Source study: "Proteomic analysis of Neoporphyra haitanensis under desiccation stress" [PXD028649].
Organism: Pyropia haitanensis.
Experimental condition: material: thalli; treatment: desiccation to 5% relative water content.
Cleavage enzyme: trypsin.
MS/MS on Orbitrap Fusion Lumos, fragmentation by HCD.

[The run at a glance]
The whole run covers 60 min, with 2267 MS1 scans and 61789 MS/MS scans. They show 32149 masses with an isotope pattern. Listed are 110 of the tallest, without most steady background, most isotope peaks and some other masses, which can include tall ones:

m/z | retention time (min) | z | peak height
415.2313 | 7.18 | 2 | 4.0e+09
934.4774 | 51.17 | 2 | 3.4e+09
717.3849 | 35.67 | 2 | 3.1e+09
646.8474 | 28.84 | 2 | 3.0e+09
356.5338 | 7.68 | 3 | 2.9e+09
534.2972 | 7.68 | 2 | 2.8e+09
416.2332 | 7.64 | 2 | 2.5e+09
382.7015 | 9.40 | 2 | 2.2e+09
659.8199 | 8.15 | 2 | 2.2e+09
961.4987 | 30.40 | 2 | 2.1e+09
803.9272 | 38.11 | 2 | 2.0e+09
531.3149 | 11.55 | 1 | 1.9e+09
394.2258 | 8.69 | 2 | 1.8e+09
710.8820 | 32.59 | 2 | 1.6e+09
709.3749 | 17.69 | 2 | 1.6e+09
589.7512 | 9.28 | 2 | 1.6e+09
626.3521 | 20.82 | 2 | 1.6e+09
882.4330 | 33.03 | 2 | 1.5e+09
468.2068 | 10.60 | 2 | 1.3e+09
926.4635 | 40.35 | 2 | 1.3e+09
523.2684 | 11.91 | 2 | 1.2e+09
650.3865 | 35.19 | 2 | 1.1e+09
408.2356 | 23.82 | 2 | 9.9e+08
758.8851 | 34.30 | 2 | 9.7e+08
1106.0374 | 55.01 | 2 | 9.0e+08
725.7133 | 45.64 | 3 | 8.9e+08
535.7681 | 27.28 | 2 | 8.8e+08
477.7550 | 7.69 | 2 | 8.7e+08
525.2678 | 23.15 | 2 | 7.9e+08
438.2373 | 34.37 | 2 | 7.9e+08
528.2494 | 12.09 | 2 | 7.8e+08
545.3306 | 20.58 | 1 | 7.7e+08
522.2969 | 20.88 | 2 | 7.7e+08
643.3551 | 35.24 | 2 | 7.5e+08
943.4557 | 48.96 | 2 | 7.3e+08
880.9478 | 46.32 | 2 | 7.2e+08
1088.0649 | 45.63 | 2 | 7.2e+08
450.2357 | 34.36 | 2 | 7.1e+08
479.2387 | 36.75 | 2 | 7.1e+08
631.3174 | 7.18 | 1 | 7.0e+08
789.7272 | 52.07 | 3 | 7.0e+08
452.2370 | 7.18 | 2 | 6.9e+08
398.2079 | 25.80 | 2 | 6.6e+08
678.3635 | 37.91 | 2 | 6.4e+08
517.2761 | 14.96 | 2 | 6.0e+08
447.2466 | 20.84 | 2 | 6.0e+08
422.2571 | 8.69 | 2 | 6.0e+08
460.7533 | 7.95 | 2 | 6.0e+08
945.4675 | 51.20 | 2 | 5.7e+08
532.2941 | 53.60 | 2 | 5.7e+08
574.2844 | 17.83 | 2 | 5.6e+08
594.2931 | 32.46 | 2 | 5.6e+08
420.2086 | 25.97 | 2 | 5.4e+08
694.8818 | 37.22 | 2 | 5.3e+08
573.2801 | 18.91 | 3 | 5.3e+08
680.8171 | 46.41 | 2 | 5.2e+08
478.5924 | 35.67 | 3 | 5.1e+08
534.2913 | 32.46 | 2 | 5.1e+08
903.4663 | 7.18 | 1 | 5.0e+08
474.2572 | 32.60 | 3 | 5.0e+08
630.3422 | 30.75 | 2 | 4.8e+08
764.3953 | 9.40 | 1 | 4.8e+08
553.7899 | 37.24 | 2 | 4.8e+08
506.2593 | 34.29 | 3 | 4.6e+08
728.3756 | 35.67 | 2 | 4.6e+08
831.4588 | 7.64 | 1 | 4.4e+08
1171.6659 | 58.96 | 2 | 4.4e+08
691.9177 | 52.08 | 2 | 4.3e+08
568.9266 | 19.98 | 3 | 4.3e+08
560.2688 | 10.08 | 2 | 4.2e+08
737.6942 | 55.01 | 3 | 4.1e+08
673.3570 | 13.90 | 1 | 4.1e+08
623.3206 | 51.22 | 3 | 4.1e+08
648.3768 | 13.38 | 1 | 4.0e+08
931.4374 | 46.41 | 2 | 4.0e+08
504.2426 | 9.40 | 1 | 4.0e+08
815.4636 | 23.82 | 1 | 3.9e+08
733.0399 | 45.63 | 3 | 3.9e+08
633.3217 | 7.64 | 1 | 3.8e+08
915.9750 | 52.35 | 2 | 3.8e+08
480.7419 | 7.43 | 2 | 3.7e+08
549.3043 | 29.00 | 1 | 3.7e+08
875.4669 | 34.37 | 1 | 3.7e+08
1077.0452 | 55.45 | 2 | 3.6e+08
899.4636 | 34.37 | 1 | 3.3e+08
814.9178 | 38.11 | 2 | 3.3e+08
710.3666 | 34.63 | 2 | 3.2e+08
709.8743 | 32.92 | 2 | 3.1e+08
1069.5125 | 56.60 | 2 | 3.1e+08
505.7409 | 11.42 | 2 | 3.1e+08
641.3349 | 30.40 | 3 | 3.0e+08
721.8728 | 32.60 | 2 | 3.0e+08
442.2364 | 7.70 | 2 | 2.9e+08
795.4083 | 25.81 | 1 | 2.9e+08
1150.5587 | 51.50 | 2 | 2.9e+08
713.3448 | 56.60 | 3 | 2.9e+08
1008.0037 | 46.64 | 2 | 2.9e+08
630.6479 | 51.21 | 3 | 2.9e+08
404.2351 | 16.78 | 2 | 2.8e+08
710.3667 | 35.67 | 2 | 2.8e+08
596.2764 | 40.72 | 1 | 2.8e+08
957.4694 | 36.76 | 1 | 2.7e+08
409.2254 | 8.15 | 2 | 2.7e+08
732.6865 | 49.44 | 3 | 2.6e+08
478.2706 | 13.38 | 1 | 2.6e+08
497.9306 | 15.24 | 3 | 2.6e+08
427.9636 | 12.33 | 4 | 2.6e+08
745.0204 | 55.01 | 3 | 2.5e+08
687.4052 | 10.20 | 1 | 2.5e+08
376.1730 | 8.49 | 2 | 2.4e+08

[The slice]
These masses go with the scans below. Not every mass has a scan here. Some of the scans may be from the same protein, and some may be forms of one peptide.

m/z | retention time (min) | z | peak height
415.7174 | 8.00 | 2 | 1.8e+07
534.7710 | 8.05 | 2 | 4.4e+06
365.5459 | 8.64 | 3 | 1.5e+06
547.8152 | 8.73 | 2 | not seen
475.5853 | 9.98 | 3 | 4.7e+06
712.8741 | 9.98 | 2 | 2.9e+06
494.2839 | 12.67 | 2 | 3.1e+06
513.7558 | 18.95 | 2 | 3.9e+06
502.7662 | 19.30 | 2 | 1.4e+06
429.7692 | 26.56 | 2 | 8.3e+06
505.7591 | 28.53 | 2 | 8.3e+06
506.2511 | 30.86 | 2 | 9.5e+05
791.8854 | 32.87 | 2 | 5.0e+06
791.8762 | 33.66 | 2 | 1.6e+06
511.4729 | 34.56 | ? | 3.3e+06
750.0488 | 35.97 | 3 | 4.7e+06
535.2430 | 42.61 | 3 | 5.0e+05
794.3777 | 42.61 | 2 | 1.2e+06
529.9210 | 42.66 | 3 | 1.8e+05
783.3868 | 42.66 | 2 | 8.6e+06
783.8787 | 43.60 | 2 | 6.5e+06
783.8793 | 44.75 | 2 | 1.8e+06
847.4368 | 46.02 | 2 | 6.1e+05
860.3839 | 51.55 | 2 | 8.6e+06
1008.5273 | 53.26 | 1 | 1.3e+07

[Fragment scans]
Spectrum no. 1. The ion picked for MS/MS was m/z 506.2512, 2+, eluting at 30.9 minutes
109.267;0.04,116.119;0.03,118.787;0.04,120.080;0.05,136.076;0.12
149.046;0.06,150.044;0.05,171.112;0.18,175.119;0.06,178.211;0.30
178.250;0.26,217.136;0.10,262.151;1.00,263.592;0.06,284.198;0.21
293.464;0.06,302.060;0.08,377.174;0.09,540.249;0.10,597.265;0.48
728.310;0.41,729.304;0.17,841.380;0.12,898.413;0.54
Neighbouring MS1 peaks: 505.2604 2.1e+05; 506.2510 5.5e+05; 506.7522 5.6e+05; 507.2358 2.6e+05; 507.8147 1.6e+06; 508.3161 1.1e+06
Peptide candidates: {"IGLMGYN[+0.9840]SR": 0.99}
From: Uncharacterized protein (I4F81_007035, A0ACC3C3F5, Pyropia yezoensis)
Ions assigned:
* 136.076 = imm Y
* 171.112 = b2
* 175.119 = y1
* 262.151 = y2
* 284.198 = b3
* 377.174 = y3
* 540.249 = y4
* 597.265 = y5
* 728.310 = y6
* 841.380 = y7
* 898.413 = y8

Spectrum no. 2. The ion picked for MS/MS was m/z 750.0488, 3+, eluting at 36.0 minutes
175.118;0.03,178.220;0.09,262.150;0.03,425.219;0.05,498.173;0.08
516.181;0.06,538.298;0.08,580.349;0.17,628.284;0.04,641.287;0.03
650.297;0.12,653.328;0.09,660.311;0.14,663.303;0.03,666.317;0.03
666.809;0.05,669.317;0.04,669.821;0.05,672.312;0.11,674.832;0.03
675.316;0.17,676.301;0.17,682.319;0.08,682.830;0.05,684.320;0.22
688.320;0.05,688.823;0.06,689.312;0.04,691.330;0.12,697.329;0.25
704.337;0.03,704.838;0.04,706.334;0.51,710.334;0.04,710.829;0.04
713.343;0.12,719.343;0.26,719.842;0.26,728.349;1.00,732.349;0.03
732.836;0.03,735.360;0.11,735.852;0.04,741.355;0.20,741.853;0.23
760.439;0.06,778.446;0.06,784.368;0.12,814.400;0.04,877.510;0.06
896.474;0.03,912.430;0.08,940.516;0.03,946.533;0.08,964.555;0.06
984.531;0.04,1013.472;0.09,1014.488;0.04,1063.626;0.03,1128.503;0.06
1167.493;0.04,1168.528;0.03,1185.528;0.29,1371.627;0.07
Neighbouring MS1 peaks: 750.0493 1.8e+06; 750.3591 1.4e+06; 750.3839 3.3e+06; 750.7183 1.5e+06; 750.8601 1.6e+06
Peptide candidates: {"KPSAPVPTVSVGDTQMDIYSR": 0.99}
From: Uncharacterized protein (I4F81_007564, A0ACC3C4E2, Pyropia yezoensis)
Ions assigned:
* 175.118 = y1
* 262.150 = y2
* 425.219 = y3
* 538.298 = y4
* 580.349 = b6
* 653.328 = y5
* 735.852 = y13²⁺
* 760.439 = b8-H2O
* 778.446 = b8
* 784.368 = y6
* 877.510 = b9
* 912.430 = y7
* 946.533 = b10-H2O
* 964.555 = b10
* 1013.472 = y8
* 1063.626 = b11
* 1128.503 = y9
* 1167.493 = y10-H2O
* 1185.528 = y10
* 1371.627 = y12

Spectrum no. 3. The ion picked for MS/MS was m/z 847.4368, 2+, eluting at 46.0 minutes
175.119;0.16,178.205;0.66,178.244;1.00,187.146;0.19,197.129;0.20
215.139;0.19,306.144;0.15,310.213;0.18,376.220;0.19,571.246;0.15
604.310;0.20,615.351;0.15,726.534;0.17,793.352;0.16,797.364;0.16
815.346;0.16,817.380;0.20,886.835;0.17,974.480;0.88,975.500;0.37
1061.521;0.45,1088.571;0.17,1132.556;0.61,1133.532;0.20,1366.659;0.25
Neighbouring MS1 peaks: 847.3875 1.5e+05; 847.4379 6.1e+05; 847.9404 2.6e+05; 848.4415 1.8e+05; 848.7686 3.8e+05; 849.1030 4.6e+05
Peptide candidates: {"ITLSFASPASDLDGTAK": 0.90}
From: Uncharacterized protein (I4F81_006292, A0ACC3C0W0, Pyropia yezoensis)
Ions assigned:
* 187.146 = a2
* 197.129 = b2-H2O
* 215.139 = b2
* 306.144 = int(SFA)
* 310.213 = b3-H2O
* 376.220 = y4
* 615.351 = b6-H2O
* 974.480 = y10
* 975.500 = b10
* 1061.521 = y11
* 1132.556 = y12
* 1366.659 = y14

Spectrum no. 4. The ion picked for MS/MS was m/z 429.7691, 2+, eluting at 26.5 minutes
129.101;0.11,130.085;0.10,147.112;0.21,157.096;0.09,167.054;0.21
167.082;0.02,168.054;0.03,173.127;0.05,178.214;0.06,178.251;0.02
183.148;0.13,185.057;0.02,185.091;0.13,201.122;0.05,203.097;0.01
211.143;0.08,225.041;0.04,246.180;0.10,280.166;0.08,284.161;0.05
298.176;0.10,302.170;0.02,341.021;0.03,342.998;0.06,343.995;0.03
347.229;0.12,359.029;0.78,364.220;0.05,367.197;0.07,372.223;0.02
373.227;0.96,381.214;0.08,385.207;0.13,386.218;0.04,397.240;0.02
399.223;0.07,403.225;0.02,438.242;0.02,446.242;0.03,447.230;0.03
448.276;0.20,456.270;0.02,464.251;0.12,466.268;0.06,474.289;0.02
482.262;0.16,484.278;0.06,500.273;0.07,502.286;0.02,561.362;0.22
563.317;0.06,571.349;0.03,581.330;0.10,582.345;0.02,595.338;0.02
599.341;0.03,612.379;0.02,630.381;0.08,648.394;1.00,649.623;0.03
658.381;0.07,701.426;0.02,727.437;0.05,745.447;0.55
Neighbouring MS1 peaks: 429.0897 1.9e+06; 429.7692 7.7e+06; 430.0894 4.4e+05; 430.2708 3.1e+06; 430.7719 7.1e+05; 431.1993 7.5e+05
Peptide candidates: {"LPSLTTVK": 0.99}
From: Uncharacterized protein (I4F81_007035, A0ACC3C3F5, Pyropia yezoensis)
Ions assigned:
* 129.101 = y1-H2O
* 130.085 = y1-NH3
* 147.112 = y1
* 157.096 = int(PS-CO)
* 167.082 = int(PS-H2O)
* 173.127 = int(SL-CO)
* 183.148 = a2
* 185.091 = int(PS)
* 201.122 = int(SL)
* 211.143 = b2
* 246.180 = y2
* 280.166 = b3-H2O
* 284.161 = int(SLT-H2O)
* 298.176 = b3
* 302.170 = int(SLT)
* 347.229 = y3
* 364.220 = y7-H2O²⁺
* 373.227 = y7²⁺
* 399.223 = int(PSLT)
* 448.276 = y4
* 500.273 = int(PSLTT)
* 561.362 = y5
* 599.341 = int(PSLTTV)
* 630.381 = y6-H2O
* 648.394 = y6
* 727.437 = y7-H2O
* 745.447 = y7

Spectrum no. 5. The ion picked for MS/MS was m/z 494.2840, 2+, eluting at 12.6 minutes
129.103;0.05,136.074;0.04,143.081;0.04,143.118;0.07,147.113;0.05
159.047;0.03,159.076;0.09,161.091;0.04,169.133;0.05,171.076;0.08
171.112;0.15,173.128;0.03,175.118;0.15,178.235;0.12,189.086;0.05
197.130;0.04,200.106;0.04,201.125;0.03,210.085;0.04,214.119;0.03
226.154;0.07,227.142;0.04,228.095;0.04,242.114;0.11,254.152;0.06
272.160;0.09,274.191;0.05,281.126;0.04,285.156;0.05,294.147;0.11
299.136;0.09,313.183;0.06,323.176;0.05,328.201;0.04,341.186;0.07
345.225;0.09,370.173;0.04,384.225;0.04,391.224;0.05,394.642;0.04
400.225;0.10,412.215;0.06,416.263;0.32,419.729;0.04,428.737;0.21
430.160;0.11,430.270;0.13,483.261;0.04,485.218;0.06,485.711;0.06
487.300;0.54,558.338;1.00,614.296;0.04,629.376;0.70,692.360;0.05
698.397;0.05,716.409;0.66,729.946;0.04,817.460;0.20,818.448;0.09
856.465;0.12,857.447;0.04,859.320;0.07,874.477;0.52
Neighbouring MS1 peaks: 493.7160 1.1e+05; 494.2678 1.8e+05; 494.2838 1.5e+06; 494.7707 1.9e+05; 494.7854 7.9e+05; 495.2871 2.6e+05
Peptide candidates: {"LGTSAAAAAVR": 0.99}
From: Uncharacterized protein (I4F81_006292, A0ACC3C0W0, Pyropia yezoensis)
Ions assigned:
* 143.081 = int(AA)
* 143.118 = a2
* 159.076 = int(GT)
* 161.091 = int(TS-CO)
* 171.076 = int(TS-H2O)
* 171.112 = b2
* 175.118 = y1
* 189.086 = int(TS)
* 214.119 = int(AAA)
* 254.152 = b3-H2O
* 272.160 = b3
* 274.191 = y2
* 285.156 = int(AAAA)
* 328.201 = y3-NH3
* 341.186 = b4-H2O
* 345.225 = y3
* 400.225 = y9-H2O²⁺
* 412.215 = b5-H2O
* 416.263 = y4
* 428.737 = y10-H2O²⁺
* 483.261 = b6-H2O
* 487.300 = y5
* 558.338 = y6
* 629.376 = y7
* 698.397 = y8-H2O
* 716.409 = y8
* 817.460 = y9
* 856.465 = y10-H2O
* 857.447 = y10-NH3
* 874.477 = y10

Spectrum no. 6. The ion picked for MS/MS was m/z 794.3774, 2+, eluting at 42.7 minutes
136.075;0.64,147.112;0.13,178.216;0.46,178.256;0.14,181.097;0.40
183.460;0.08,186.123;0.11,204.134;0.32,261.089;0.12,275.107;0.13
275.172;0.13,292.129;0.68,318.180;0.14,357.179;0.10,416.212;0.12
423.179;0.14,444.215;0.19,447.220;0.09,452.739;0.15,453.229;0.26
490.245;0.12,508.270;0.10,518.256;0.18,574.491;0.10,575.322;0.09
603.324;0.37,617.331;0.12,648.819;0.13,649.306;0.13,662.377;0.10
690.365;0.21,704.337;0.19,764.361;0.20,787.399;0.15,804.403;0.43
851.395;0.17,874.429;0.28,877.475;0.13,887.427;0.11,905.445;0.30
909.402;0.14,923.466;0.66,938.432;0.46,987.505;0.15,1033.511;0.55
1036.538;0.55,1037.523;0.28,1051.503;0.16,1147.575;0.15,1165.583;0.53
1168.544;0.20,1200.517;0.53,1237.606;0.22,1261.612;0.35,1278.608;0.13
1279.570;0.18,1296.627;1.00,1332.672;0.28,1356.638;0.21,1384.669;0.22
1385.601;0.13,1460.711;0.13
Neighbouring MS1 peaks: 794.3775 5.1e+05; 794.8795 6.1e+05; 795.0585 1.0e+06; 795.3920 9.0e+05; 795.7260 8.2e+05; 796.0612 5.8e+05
Peptide candidates: {"YQMEIGNGLGDLAGK and a sodium ion in place of a proton (+21.982 Da), position not fixed by the fragments": 0.90}
From: Uncharacterized protein (I4F81_007035, A0ACC3C3F5, Pyropia yezoensis)
Ions assigned:
* 136.075 = imm Y
* 147.112 = y1
* 186.123 = y2-H2O
* 204.134 = y2
* 261.089 = int(ME)
* 275.107 = b2-NH3
* 275.172 = y3
* 292.129 = b2
* 453.229 = y10-H2O²⁺
* 648.819 = y13²⁺
* 704.337 = y14-NH3²⁺
* 905.445 = y10-H2O
* 923.466 = y10
* 1036.538 = y11
* 1147.575 = y12-H2O
* 1165.583 = y12
* 1200.517 = b11
* 1278.608 = y13-H2O
* 1296.627 = y13

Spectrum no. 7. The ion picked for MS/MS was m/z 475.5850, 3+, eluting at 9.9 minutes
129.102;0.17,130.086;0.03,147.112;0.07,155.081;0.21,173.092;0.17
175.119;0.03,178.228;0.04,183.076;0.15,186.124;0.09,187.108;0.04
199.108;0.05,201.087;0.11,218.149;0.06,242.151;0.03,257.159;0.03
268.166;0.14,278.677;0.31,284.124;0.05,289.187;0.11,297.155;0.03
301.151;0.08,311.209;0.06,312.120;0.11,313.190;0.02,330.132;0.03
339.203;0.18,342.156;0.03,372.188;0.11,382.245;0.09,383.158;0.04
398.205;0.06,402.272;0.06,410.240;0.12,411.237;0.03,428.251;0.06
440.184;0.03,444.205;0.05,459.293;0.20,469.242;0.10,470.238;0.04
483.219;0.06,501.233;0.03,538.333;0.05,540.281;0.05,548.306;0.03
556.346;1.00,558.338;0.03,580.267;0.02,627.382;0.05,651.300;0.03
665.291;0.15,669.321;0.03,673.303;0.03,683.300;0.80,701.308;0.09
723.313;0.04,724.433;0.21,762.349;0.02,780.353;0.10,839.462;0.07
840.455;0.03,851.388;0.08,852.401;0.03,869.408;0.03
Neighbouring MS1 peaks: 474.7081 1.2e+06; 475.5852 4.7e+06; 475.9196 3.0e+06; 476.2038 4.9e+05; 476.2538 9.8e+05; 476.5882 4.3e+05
Peptide candidates: {"EAEAGKDPAPGLAAK": 0.99}
From: Uncharacterized protein (I4F81_000294, A0ACC3BIS3, Pyropia yezoensis)
Ions assigned:
* 129.102 = y1-H2O
* 130.086 = y1-NH3
* 147.112 = y1
* 155.081 = int(PG)
* 173.092 = a2
* 183.076 = b2-H2O
* 186.124 = int(GK)
* 201.087 = b2
* 218.149 = y2
* 242.151 = int(GLA)
* 257.159 = int(AGK)
* 268.166 = int(PGL)
* 278.677 = y6²⁺
* 284.124 = int(DPA)
* 289.187 = y3
* 301.151 = int(GKD)
* 312.120 = b3-H2O
* 330.132 = b3
* 339.203 = int(APGL)
* 342.156 = b7-H2O²⁺
* 372.188 = int(AGKD)
* 383.158 = b4-H2O
* 398.205 = int(GKDP)
* 402.272 = y4
* 410.240 = int(PGLAA)
* 459.293 = y5
* 548.306 = y12²⁺
* 556.346 = y6
* 627.382 = y7
* 683.300 = b7-H2O
* 701.308 = b7
* 724.433 = y8
* 780.353 = b8-H2O
* 839.462 = y9
* 851.388 = b9-H2O
* 869.408 = b9

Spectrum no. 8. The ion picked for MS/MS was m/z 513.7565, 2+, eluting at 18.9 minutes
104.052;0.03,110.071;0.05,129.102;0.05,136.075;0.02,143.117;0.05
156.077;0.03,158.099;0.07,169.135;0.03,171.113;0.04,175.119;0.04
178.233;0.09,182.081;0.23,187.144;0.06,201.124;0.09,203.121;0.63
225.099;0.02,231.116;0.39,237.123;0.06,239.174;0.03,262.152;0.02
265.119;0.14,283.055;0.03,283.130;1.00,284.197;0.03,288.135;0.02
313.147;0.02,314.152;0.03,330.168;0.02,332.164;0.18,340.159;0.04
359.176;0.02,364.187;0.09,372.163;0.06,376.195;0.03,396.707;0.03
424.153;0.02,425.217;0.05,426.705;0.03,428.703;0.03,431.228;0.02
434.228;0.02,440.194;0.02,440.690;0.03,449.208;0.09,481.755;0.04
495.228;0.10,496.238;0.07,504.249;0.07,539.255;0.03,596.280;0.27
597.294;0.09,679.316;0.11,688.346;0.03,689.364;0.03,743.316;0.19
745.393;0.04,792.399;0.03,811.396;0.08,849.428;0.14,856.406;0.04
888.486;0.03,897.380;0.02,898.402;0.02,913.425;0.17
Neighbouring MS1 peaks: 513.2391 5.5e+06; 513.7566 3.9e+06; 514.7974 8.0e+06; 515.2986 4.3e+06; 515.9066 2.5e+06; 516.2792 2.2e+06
Against scan 1, the neutral mass is about 15.01 Da heavier. Recurring here: scan 1's b2, b3, y1 and y2. Moved by the same mass: that scan's y6 to 743.316, y7 to 856.406, y8 to 913.425.
Peptide candidates: {"IGLM[+15.9949]GYNSR": 0.99}
From: Uncharacterized protein (I4F81_007035, A0ACC3C3F5, Pyropia yezoensis)
Ions assigned:
* 104.052 = imm M
* 136.075 = imm Y
* 143.117 = a2
* 171.113 = b2
* 175.119 = y1
* 262.152 = y2
* 284.197 = b3
* 372.163 = y6²⁺
* 376.195 = y3
* 396.707 = y7-CH4SO²⁺
* 428.703 = y7²⁺
* 431.228 = b4
* 481.755 = parent-CH4SO²⁺
* 539.255 = y4
* 596.280 = y5
* 679.316 = y6-CH4SO
* 743.316 = y6
* 792.399 = y7-CH4SO
* 849.428 = y8-CH4SO
* 856.406 = y7
* 913.425 = y8

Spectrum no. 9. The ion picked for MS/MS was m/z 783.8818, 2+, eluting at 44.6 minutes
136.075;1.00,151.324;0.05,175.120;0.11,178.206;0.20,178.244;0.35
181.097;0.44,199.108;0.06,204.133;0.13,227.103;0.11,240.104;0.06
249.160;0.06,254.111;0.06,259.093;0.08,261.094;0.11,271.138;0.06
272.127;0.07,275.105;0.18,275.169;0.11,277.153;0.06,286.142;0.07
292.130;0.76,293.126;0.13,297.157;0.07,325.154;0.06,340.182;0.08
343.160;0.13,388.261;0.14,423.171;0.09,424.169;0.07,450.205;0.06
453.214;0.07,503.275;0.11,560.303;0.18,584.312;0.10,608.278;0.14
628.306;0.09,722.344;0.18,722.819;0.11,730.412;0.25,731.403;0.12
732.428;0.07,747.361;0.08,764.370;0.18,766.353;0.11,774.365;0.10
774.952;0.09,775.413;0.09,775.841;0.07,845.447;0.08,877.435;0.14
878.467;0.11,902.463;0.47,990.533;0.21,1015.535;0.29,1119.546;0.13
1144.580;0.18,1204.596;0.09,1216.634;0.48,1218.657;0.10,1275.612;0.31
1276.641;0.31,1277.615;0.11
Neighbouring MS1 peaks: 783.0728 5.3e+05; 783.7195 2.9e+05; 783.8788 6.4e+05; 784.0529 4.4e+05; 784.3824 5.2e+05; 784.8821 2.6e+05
Compared with scan 6, this peptide measures about 20.99 Da lighter. The peaks in common include that scan's b2, y2 and y3. Shifted by that mass: that scan's y10 to 902.463, y11 to 1015.535, y12 to 1144.580, y13 to 1275.612.
Peptide candidates: {"YQMEIGN[+0.9840]GLGDLAGK": 0.98}
From: Uncharacterized protein (I4F81_007035, A0ACC3C3F5, Pyropia yezoensis)
Ions assigned:
* 136.075 = imm Y
* 204.133 = y2
* 275.105 = b2-NH3
* 275.169 = y3
* 286.142 = int(IGN[+0.9840])
* 292.130 = b2
* 343.160 = int(IGN[+0.9840]G)
* 388.261 = y4
* 423.171 = b3
* 503.275 = y5
* 560.303 = y6
* 730.412 = y8
* 845.447 = y9
* 902.463 = y10
* 1015.535 = y11
* 1144.580 = y12
* 1275.612 = y13

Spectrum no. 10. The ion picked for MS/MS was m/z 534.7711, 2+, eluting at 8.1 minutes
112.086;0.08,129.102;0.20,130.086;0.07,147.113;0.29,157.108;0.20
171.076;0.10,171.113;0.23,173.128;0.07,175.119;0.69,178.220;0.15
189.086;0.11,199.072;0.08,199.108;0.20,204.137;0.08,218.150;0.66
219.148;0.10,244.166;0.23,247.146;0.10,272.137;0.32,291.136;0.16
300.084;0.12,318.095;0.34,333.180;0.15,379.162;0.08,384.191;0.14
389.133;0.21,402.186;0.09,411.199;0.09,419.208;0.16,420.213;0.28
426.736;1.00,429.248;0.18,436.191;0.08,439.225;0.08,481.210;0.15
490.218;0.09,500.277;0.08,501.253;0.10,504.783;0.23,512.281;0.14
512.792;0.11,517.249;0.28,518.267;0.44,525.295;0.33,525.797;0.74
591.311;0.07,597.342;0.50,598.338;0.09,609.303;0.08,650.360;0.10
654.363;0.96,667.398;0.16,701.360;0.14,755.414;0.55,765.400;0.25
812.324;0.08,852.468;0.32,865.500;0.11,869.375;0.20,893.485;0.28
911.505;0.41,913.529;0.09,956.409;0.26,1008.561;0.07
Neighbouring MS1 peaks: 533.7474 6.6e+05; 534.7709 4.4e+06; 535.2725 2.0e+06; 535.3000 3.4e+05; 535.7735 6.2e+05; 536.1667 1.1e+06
Peptide candidates: {"ESPTGPAGGAPK": 0.99}
From: Uncharacterized protein (I4F81_006292, A0ACC3C0W0, Pyropia yezoensis)
Ions assigned:
* 129.102 = y1-H2O
* 130.086 = y1-NH3
* 147.113 = y1
* 189.086 = a2
* 199.072 = b2-H2O
* 244.166 = y2
* 426.736 = y10²⁺
* 429.248 = y5
* 500.277 = y6
* 597.342 = y7
* 654.363 = y8
* 755.414 = y9
* 852.468 = y10

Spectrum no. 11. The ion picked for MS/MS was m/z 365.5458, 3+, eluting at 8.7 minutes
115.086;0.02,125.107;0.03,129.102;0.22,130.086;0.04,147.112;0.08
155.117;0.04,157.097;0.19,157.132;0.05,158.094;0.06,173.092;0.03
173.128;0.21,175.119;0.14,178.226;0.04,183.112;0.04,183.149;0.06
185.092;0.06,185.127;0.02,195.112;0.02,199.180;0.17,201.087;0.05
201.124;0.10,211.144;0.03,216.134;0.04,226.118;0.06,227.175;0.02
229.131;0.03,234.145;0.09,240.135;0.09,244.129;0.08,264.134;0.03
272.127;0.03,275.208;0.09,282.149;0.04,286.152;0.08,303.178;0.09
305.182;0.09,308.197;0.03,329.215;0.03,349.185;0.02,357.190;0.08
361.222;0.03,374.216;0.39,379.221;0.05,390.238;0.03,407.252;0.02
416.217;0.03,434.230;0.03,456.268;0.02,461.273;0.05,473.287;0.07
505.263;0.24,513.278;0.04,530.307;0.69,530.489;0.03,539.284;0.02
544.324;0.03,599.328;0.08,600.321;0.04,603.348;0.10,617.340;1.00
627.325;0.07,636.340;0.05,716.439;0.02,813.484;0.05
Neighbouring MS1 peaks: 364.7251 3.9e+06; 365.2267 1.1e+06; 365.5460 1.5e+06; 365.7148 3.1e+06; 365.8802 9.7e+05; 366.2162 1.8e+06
Peptide candidates: {"SPPPIAAADKK": 0.90}
From: Uncharacterized protein (I4F81_000294, A0ACC3BIS3, Pyropia yezoensis)
Ions assigned:
* 129.102 = y1-H2O
* 130.086 = y1-NH3
* 147.112 = y1
* 157.097 = a2
* 185.092 = b2
* 264.134 = b3-H2O
* 275.208 = y2
* 282.149 = b3
* 390.238 = y3
* 407.252 = y8²⁺
* 461.273 = y4
* 603.348 = y6
* 716.439 = y7
* 813.484 = y8

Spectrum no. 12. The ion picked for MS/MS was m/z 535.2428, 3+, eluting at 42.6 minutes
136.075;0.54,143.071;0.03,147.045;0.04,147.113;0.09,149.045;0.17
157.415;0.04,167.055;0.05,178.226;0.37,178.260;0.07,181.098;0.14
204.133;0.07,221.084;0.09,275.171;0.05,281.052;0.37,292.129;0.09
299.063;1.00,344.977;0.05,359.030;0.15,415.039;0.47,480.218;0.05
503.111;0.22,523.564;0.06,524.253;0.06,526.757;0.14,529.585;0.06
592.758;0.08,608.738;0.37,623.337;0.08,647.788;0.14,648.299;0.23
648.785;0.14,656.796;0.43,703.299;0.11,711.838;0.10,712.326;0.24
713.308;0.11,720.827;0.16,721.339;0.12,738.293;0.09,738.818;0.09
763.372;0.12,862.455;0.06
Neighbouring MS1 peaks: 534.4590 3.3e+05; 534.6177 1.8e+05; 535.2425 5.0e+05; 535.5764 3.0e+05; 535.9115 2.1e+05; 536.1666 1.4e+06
Peptide candidates: {"YQMEIGNGLGDLAGK + a calcium ion in place of two protons (+37.947 Da) (site open)": 0.40, "something unlisted": 0.60}
From: Uncharacterized protein (I4F81_007035, A0ACC3C3F5, Pyropia yezoensis), if the peptide is right
Ions assigned:
* 136.075 = imm Y
* 147.113 = y1
* 204.133 = y2
* 275.171 = y3
* 292.129 = b2
* 526.757 = y11²⁺
* 647.788 = y13-H2O²⁺
* 656.796 = y13²⁺
* 720.827 = y14²⁺

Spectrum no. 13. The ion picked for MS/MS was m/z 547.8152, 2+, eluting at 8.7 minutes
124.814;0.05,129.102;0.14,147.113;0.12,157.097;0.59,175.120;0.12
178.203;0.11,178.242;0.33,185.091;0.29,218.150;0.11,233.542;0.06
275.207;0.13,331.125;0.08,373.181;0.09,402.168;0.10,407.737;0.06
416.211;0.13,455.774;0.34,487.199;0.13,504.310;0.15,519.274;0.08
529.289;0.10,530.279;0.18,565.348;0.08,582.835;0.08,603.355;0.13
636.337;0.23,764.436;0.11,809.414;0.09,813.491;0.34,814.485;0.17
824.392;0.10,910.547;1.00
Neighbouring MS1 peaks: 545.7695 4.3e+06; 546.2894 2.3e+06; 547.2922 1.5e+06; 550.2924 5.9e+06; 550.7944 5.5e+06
The same neutral mass as scan 11, in a different charge state and at about the same time. Shared peaks include scan 11's b2, y1, y2, y6 and y8.
Peptide candidates: {"SPPPIAAADKK": 0.98}
From: Uncharacterized protein (I4F81_000294, A0ACC3BIS3, Pyropia yezoensis)
Ions assigned:
* 129.102 = y1-H2O
* 147.113 = y1
* 157.097 = a2
* 185.091 = b2
* 275.207 = y2
* 455.774 = y9²⁺
* 504.310 = y10²⁺
* 603.355 = y6
* 813.491 = y8
* 910.547 = y9

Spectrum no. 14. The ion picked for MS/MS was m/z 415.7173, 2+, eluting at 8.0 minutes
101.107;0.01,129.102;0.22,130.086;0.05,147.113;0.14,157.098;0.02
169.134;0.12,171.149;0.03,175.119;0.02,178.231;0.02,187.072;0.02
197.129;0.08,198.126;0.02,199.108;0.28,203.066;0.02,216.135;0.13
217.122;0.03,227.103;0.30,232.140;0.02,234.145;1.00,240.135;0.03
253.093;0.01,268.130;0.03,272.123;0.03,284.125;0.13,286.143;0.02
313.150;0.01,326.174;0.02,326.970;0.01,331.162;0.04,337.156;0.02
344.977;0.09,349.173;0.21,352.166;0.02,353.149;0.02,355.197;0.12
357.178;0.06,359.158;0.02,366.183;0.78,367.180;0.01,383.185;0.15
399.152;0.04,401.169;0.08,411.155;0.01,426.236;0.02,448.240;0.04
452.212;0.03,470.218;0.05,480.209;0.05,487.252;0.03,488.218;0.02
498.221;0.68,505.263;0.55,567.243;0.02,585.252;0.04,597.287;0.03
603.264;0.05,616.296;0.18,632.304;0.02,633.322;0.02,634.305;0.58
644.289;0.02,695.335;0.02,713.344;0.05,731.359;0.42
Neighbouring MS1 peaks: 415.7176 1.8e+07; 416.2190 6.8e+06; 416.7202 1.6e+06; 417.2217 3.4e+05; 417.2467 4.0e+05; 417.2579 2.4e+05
Peptide candidates: {"VPEGVDSK": 0.99}
From: Uncharacterized protein (I4F81_007035, A0ACC3C3F5, Pyropia yezoensis)
Ions assigned:
* 101.107 = imm K
* 129.102 = y1-H2O
* 130.086 = y1-NH3
* 147.113 = y1
* 157.098 = int(GV)
* 169.134 = a2
* 187.072 = int(EG)
* 197.129 = b2
* 199.108 = int(PE-CO)
* 203.066 = int(DS)
* 216.135 = y2-H2O
* 217.122 = y2-NH3
* 227.103 = int(PE)
* 234.145 = y2
* 272.123 = int(GVD)
* 284.125 = int(PEG)
* 326.174 = b3
* 331.162 = y3-H2O
* 349.173 = y3
* 357.178 = y7-H2O²⁺
* 359.158 = int(GVDS)
* 366.183 = y7²⁺
* 401.169 = int(EGVD)
* 448.240 = y4
* 487.252 = y5-H2O
* 498.221 = int(PEGVD)
* 505.263 = y5
* 585.252 = int(PEGVDS)
* 597.287 = b6
* 616.296 = y6-H2O
* 634.305 = y6
* 713.344 = y7-H2O
* 731.359 = y7

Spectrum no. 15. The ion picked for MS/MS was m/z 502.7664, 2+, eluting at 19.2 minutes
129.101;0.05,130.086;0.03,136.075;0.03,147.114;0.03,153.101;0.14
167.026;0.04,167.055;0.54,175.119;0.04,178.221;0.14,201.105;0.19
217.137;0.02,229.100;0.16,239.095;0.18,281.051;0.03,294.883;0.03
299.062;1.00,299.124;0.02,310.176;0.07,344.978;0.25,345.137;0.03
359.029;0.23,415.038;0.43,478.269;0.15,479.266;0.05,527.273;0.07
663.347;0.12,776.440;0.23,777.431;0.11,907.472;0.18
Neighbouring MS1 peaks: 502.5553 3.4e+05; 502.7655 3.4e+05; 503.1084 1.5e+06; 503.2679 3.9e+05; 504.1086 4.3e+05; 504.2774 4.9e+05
Peptide candidates: {"PMIANPAYK": 0.99}
From: Uncharacterized protein (I4F81_000294, A0ACC3BIS3, Pyropia yezoensis)
Ions assigned:
* 129.101 = y1-H2O
* 130.086 = y1-NH3
* 136.075 = imm Y
* 147.114 = y1
* 201.105 = a2
* 229.100 = b2
* 310.176 = y2
* 478.269 = y4
* 527.273 = b5
* 663.347 = y6
* 776.440 = y7
* 907.472 = y8

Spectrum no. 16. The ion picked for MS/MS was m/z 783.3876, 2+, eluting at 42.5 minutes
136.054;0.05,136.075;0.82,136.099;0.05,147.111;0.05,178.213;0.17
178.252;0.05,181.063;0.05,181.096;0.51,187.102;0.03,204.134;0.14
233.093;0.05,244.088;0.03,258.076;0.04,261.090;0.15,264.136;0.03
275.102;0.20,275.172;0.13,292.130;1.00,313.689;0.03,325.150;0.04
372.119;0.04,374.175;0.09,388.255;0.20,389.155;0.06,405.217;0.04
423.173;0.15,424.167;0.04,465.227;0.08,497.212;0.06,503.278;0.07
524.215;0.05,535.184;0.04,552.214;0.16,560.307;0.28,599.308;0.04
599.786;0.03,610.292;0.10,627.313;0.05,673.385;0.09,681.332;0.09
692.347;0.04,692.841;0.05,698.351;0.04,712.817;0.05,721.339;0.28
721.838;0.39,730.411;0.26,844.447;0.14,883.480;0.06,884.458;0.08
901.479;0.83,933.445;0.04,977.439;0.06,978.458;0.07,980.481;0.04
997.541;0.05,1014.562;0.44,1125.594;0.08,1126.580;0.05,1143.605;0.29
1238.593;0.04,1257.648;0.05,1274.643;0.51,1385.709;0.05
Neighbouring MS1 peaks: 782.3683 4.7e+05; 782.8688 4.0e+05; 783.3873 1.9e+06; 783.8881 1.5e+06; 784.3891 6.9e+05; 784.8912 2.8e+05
Compared with scan 9, the neutral mass is about 0.99 Da lighter. The peaks in common include scan 9's b2, b3, y2, y3, y4, y5, y6 and y8. Moved by the same mass: that scan's y9 to 844.447, y10 to 901.479, y11 to 1014.562, y12 to 1143.605, y13 to 1274.643.
Peptide candidates: {"YQMEIGNGLGDLAGK": 0.99}
From: Uncharacterized protein (I4F81_007035, A0ACC3C3F5, Pyropia yezoensis)
Ions assigned:
* 136.075 = imm Y
* 147.111 = y1
* 204.134 = y2
* 261.090 = int(ME)
* 264.136 = a2
* 275.102 = b2-NH3
* 275.172 = y3
* 292.130 = b2
* 374.175 = int(MEI)
* 388.255 = y4
* 423.173 = b3
* 503.278 = y5
* 524.215 = a4
* 535.184 = b4-NH3
* 552.214 = b4
* 560.307 = y6
* 673.385 = y7
* 692.841 = y14-H2O²⁺
* 730.411 = y8
* 844.447 = y9
* 883.480 = y10-H2O
* 884.458 = y10-NH3
* 901.479 = y10
* 997.541 = y11-NH3
* 1014.562 = y11
* 1125.594 = y12-H2O
* 1126.580 = y12-NH3
* 1143.605 = y12
* 1274.643 = y13

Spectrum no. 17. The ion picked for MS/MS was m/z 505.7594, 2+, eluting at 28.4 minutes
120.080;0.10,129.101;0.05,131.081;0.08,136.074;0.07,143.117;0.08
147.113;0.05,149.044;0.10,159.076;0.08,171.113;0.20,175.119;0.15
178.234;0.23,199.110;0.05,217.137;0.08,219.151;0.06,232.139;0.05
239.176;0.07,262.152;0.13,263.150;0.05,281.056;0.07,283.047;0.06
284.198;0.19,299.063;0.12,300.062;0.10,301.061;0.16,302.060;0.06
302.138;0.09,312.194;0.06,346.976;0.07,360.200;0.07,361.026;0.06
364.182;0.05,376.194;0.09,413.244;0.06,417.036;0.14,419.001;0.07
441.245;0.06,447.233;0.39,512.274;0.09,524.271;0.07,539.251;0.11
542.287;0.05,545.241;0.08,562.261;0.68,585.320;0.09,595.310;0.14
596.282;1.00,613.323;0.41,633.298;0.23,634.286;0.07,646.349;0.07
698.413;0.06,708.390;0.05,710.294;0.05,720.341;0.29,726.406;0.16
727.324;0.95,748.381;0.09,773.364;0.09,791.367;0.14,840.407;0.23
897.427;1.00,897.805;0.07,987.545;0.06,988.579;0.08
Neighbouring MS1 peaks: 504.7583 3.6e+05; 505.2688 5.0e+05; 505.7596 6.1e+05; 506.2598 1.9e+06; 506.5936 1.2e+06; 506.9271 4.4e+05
Compared with scan 1, the neutral mass is about 0.98 Da lighter. The peaks in common include scan 1's b2, b3, y1 and y2. Shifted by that mass: scan 1's y3 to 376.194, y5 to 596.282, y6 to 727.324, y7 to 840.407, y8 to 897.427.
Peptide candidates: {"IGLMGYNSR": 0.99}
From: Uncharacterized protein (I4F81_007035, A0ACC3C3F5, Pyropia yezoensis)
Ions assigned:
* 136.074 = imm Y
* 143.117 = a2
* 171.113 = b2
* 175.119 = y1
* 262.152 = y2
* 284.198 = b3
* 376.194 = y3
* 539.251 = y4
* 596.282 = y5
* 710.294 = y6-NH3
* 727.324 = y6
* 840.407 = y7
* 897.427 = y8

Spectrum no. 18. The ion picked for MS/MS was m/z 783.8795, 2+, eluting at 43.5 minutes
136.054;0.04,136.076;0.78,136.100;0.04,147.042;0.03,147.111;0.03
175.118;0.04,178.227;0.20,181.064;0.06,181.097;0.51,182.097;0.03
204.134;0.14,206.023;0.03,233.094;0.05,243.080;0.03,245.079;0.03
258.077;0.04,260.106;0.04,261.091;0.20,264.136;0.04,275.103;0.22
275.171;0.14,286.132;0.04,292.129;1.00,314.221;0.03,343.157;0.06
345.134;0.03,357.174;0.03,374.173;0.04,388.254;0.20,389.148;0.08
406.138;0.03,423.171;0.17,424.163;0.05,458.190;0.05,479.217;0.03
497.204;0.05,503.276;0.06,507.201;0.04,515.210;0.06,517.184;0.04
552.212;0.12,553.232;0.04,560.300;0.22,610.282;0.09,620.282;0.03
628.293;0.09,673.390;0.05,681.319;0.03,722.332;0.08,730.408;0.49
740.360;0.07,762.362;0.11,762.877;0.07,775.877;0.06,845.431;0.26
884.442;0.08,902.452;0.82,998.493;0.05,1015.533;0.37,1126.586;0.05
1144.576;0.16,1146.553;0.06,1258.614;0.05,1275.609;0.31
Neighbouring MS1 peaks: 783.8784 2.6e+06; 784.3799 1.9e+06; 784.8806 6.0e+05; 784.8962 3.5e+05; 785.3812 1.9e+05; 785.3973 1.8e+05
Same precursor as scan 9. Recurring here: scan 9's y5, y6, y8, y9, y10, y11, y12 and y13.
Peptide candidates: {"YQMEIGN[+0.9840]GLGDLAGK": 0.99}
From: Uncharacterized protein (I4F81_007035, A0ACC3C3F5, Pyropia yezoensis)
Ions assigned:
* 136.076 = imm Y
* 147.111 = y1
* 204.134 = y2
* 233.094 = int(ME-CO)
* 243.080 = int(ME-H2O)
* 260.106 = int(QM)
* 261.091 = int(ME)
* 264.136 = a2
* 275.103 = b2-NH3
* 275.171 = y3
* 292.129 = b2
* 343.157 = int(IGN[+0.9840]G)
* 357.174 = int(GDLA)
* 374.173 = int(MEI)
* 388.254 = y4
* 389.148 = int(QME)
* 406.138 = b3-NH3
* 423.171 = b3
* 503.276 = y5
* 552.212 = b4
* 560.300 = y6
* 673.390 = y7
* 722.332 = b6
* 730.408 = y8
* 845.431 = y9
* 884.442 = y10-H2O
* 902.452 = y10
* 1015.533 = y11
* 1126.586 = y12-H2O
* 1144.576 = y12
* 1258.614 = y13-NH3
* 1275.609 = y13

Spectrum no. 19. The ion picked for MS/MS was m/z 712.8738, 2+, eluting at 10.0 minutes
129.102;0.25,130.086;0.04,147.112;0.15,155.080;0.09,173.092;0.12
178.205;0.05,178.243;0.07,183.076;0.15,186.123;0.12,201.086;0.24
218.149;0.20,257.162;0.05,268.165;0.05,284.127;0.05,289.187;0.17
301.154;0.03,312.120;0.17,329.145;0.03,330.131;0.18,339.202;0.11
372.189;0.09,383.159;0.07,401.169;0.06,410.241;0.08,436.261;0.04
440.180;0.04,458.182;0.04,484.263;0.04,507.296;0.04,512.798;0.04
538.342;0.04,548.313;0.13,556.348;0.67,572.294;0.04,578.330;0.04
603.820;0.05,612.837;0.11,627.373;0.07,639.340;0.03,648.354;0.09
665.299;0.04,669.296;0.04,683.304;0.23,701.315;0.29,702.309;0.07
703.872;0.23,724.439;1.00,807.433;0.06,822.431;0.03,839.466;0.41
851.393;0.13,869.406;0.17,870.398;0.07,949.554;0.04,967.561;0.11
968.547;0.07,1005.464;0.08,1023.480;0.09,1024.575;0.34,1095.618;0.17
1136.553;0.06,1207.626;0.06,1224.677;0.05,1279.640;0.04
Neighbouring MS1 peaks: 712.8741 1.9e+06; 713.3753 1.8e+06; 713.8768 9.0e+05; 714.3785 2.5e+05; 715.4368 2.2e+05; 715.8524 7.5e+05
The same neutral mass as scan 7, in a different charge state and at about the same time. The peaks in common include scan 7's y1, y2, y3, y6, y7, y8, y9 and y12²⁺.
Peptide candidates: {"EAEAGKDPAPGLAAK": 0.99}
From: Uncharacterized protein (I4F81_000294, A0ACC3BIS3, Pyropia yezoensis)
Ions assigned:
* 129.102 = y1-H2O
* 130.086 = y1-NH3
* 147.112 = y1
* 155.080 = int(PG)
* 173.092 = a2
* 183.076 = b2-H2O
* 186.123 = int(GK)
* 201.086 = b2
* 218.149 = y2
* 257.162 = int(AGK)
* 268.165 = int(PGL)
* 284.127 = int(DPA)
* 289.187 = y3
* 301.154 = int(GKD)
* 312.120 = b3-H2O
* 329.145 = int(AEAG)
* 330.131 = b3
* 339.202 = int(APGL)
* 372.189 = int(AGKD)
* 383.159 = b4-H2O
* 401.169 = b4
* 410.241 = int(PGLAA)
* 440.180 = b5-H2O
* 458.182 = b5
* 507.296 = int(PAPGLA)
* 512.798 = y11²⁺
* 548.313 = y12²⁺
* 556.348 = y6
* 603.820 = y13-H2O²⁺
* 612.837 = y13²⁺
* 627.373 = y7
* 639.340 = y14-H2O²⁺
* 648.354 = y14²⁺
* 683.304 = b7-H2O
* 701.315 = b7
* 703.872 = parent-H2O²⁺
* 724.439 = y8
* 822.431 = y9-NH3
* 839.466 = y9
* 851.393 = b9-H2O
* 869.406 = b9
* 949.554 = y10-H2O
* 967.561 = y10
* 1005.464 = b11-H2O
* 1023.480 = b11
* 1024.575 = y11
* 1095.618 = y12
* 1136.553 = b12
* 1207.626 = y13-NH3
* 1224.677 = y13

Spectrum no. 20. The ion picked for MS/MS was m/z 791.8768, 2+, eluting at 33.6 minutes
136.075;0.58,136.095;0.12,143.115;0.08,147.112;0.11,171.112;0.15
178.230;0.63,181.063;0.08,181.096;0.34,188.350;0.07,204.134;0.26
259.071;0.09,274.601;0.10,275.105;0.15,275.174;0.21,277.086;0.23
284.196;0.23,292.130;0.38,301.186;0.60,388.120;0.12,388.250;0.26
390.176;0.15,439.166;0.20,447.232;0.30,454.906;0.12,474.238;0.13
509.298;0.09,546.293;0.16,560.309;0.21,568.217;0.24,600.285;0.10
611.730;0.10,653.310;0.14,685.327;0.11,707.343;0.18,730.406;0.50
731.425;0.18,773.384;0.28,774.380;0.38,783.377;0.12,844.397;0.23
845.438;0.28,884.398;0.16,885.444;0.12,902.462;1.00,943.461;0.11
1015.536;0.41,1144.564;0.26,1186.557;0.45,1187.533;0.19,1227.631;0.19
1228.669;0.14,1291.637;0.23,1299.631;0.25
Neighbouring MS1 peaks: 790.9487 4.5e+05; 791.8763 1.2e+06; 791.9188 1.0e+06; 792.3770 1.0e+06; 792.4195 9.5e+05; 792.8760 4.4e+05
Relative to scan 9, the neutral mass is about 15.99 Da heavier. Shared peaks include scan 9's y3, y4, y6, y8, y9, y10, y11 and y12. Moved by the same mass: that scan's b3 to 439.166.
Peptide candidates: {"YQM[+15.9949]EIGN[+0.9840]GLGDLAGK": 0.99}
From: Uncharacterized protein (I4F81_007035, A0ACC3C3F5, Pyropia yezoensis)
Ions assigned:
* 136.075 = imm Y
* 147.112 = y1
* 171.112 = int(IG)
* 204.134 = y2
* 275.105 = b2-NH3
* 275.174 = y3
* 277.086 = int(M[+15.9949]E)
* 292.130 = b2
* 388.250 = y4
* 439.166 = b3
* 560.309 = y6
* 568.217 = b4
* 730.406 = y8
* 783.377 = parent-NH3²⁺
* 845.438 = y9
* 885.444 = y10-NH3
* 902.462 = y10
* 1015.536 = y11
* 1144.564 = y12
* 1227.631 = y13-CH4SO
* 1291.637 = y13

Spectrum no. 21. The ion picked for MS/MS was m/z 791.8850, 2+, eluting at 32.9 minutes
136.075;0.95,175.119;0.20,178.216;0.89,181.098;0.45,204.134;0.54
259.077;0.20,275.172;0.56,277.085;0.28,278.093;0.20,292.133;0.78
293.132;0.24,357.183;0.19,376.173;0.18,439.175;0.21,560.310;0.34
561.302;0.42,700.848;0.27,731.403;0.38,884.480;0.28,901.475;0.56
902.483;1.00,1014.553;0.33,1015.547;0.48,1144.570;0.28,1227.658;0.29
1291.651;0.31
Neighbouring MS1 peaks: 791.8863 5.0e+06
Peptide candidates: {"YQM[+15.9949]EIGNGLGDLAGK selected as M+1": 0.90}
From: Uncharacterized protein (I4F81_007035, A0ACC3C3F5, Pyropia yezoensis)
Ions assigned:
* 136.075 = imm Y
* 204.134 = y2
* 259.077 = int(M[+15.9949]E-H2O)
* 275.172 = y3
* 277.085 = int(M[+15.9949]E)
* 292.133 = b2
* 560.310 = y6
* 700.848 = y14-H2O²⁺
* 901.475 = y10
* 902.483 = y10 isotope
* 1014.553 = y11

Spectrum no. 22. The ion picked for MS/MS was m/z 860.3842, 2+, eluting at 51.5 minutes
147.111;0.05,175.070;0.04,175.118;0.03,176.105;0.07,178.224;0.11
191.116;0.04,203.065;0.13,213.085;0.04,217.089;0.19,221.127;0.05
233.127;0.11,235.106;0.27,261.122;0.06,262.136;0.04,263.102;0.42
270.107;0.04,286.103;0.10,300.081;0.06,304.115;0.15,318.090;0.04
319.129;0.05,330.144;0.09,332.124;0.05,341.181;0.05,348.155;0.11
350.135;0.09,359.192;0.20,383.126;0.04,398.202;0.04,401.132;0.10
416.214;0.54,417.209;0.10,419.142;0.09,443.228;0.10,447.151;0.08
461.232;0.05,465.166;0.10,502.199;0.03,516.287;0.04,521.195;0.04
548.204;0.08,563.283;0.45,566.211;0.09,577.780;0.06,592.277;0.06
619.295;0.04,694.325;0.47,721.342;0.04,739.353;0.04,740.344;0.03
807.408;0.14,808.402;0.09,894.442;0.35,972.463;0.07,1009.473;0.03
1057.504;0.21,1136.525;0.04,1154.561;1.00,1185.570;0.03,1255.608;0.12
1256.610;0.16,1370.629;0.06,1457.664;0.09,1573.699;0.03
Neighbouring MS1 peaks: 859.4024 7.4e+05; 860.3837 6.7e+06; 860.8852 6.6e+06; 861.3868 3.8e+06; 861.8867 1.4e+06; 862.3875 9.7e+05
Peptide candidates: {"FDSDTPYSIMFGPDK": 0.99}
From: Uncharacterized protein (I4F81_000294, A0ACC3BIS3, Pyropia yezoensis)
Ions assigned:
* 147.111 = y1
* 175.070 = int(DS-CO)
* 203.065 = int(DS)
* 213.085 = int(PD)
* 233.127 = int(PY-CO)
* 235.106 = a2
* 261.122 = int(PY)
* 262.136 = y2
* 263.102 = b2
* 270.107 = int(GPD)
* 286.103 = int(SDT-H2O)
* 304.115 = int(SDT)
* 330.144 = int(PYS-H2O)
* 332.124 = b3-H2O
* 341.181 = y3-H2O
* 348.155 = int(PYS)
* 350.135 = b3
* 359.192 = y3
* 398.202 = y4-H2O
* 416.214 = y4
* 419.142 = int(DSDT)
* 447.151 = b4-H2O
* 465.166 = b4
* 548.204 = b5-H2O
* 563.283 = y5
* 566.211 = b5
* 577.780 = y10²⁺
* 592.277 = int(PYSIM)
* 619.295 = y11-H2O²⁺
* 694.325 = y6
* 739.353 = int(PYSIMF)
* 807.408 = y7
* 894.442 = y8
* 1057.504 = y9
* 1154.561 = y10
* 1255.608 = y11
* 1256.610 = y11 isotope
* 1370.629 = y12
* 1457.664 = y13

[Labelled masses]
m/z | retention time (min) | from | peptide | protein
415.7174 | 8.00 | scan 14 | VPEGVDSK | Uncharacterized protein (A0ACC3C3F5)
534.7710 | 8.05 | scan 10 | ESPTGPAGGAPK | Uncharacterized protein (A0ACC3C0W0)
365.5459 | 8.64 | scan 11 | SPPPIAAADKK | Uncharacterized protein (A0ACC3BIS3)
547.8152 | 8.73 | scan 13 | SPPPIAAADKK | Uncharacterized protein (A0ACC3BIS3)
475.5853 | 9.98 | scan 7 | EAEAGKDPAPGLAAK | Uncharacterized protein (A0ACC3BIS3)
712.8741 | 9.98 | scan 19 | EAEAGKDPAPGLAAK | Uncharacterized protein (A0ACC3BIS3)
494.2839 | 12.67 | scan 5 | LGTSAAAAAVR | Uncharacterized protein (A0ACC3C0W0)
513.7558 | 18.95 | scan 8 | IGLM[+15.9949]GYNSR | Uncharacterized protein (A0ACC3C3F5)
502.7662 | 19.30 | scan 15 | PMIANPAYK | Uncharacterized protein (A0ACC3BIS3)
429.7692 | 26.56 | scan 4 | LPSLTTVK | Uncharacterized protein (A0ACC3C3F5)
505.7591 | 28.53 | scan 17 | IGLMGYNSR | Uncharacterized protein (A0ACC3C3F5)
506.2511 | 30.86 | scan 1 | IGLMGYN[+0.9840]SR | Uncharacterized protein (A0ACC3C3F5)
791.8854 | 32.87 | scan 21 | YQM[+15.9949]EIGNGLGDLAGK selected as M+1 | Uncharacterized protein (A0ACC3C3F5)
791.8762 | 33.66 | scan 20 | YQM[+15.9949]EIGN[+0.9840]GLGDLAGK | Uncharacterized protein (A0ACC3C3F5)
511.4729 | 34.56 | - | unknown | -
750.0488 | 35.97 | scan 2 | KPSAPVPTVSVGDTQMDIYSR | Uncharacterized protein (A0ACC3C4E2)
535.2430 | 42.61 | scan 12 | YQMEIGNGLGDLAGK + a calcium ion in place of two protons (+37.947 Da) (site open) (only a guess) | Uncharacterized protein (A0ACC3C3F5), if the peptide is right
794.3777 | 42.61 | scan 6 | YQMEIGNGLGDLAGK with a sodium ion in place of a proton (+21.982 Da) (unlocalised) | Uncharacterized protein (A0ACC3C3F5)
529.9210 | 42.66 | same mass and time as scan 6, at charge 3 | YQMEIGNGLGDLAGK plus a sodium ion in place of a proton (+21.982 Da), site not determined | Uncharacterized protein (A0ACC3C3F5)
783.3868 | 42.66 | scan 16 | YQMEIGNGLGDLAGK | Uncharacterized protein (A0ACC3C3F5)
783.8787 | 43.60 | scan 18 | YQMEIGN[+0.9840]GLGDLAGK | Uncharacterized protein (A0ACC3C3F5)
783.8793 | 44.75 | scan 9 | YQMEIGN[+0.9840]GLGDLAGK | Uncharacterized protein (A0ACC3C3F5)
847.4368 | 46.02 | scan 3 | ITLSFASPASDLDGTAK | Uncharacterized protein (A0ACC3C0W0)
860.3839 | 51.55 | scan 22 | FDSDTPYSIMFGPDK | Uncharacterized protein (A0ACC3BIS3)
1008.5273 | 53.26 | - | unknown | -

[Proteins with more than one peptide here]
- Scans 1, 4, 6, 8, 9, 14, 16, 17, 18, 20 and 21: 4 peptides of Uncharacterized protein (I4F81_007035, A0ACC3C3F5, Pyropia yezoensis). These scans cover residues 329-344, 354-368 and 372-380 of its 405 residues. Scan 12 may belong here too.
- Scans 3, 5 and 10: 3 peptides of Uncharacterized protein (I4F81_006292, A0ACC3C0W0, Pyropia yezoensis). These scans cover residues 67-83 and 117-139 of its 327 residues.
- Scans 7, 11, 13, 15, 19 and 22: 4 peptides of Uncharacterized protein (I4F81_000294, A0ACC3BIS3, Pyropia yezoensis). These scans cover residues 227-241, 269-279, 416-424 and 522-536 of its 655 residues.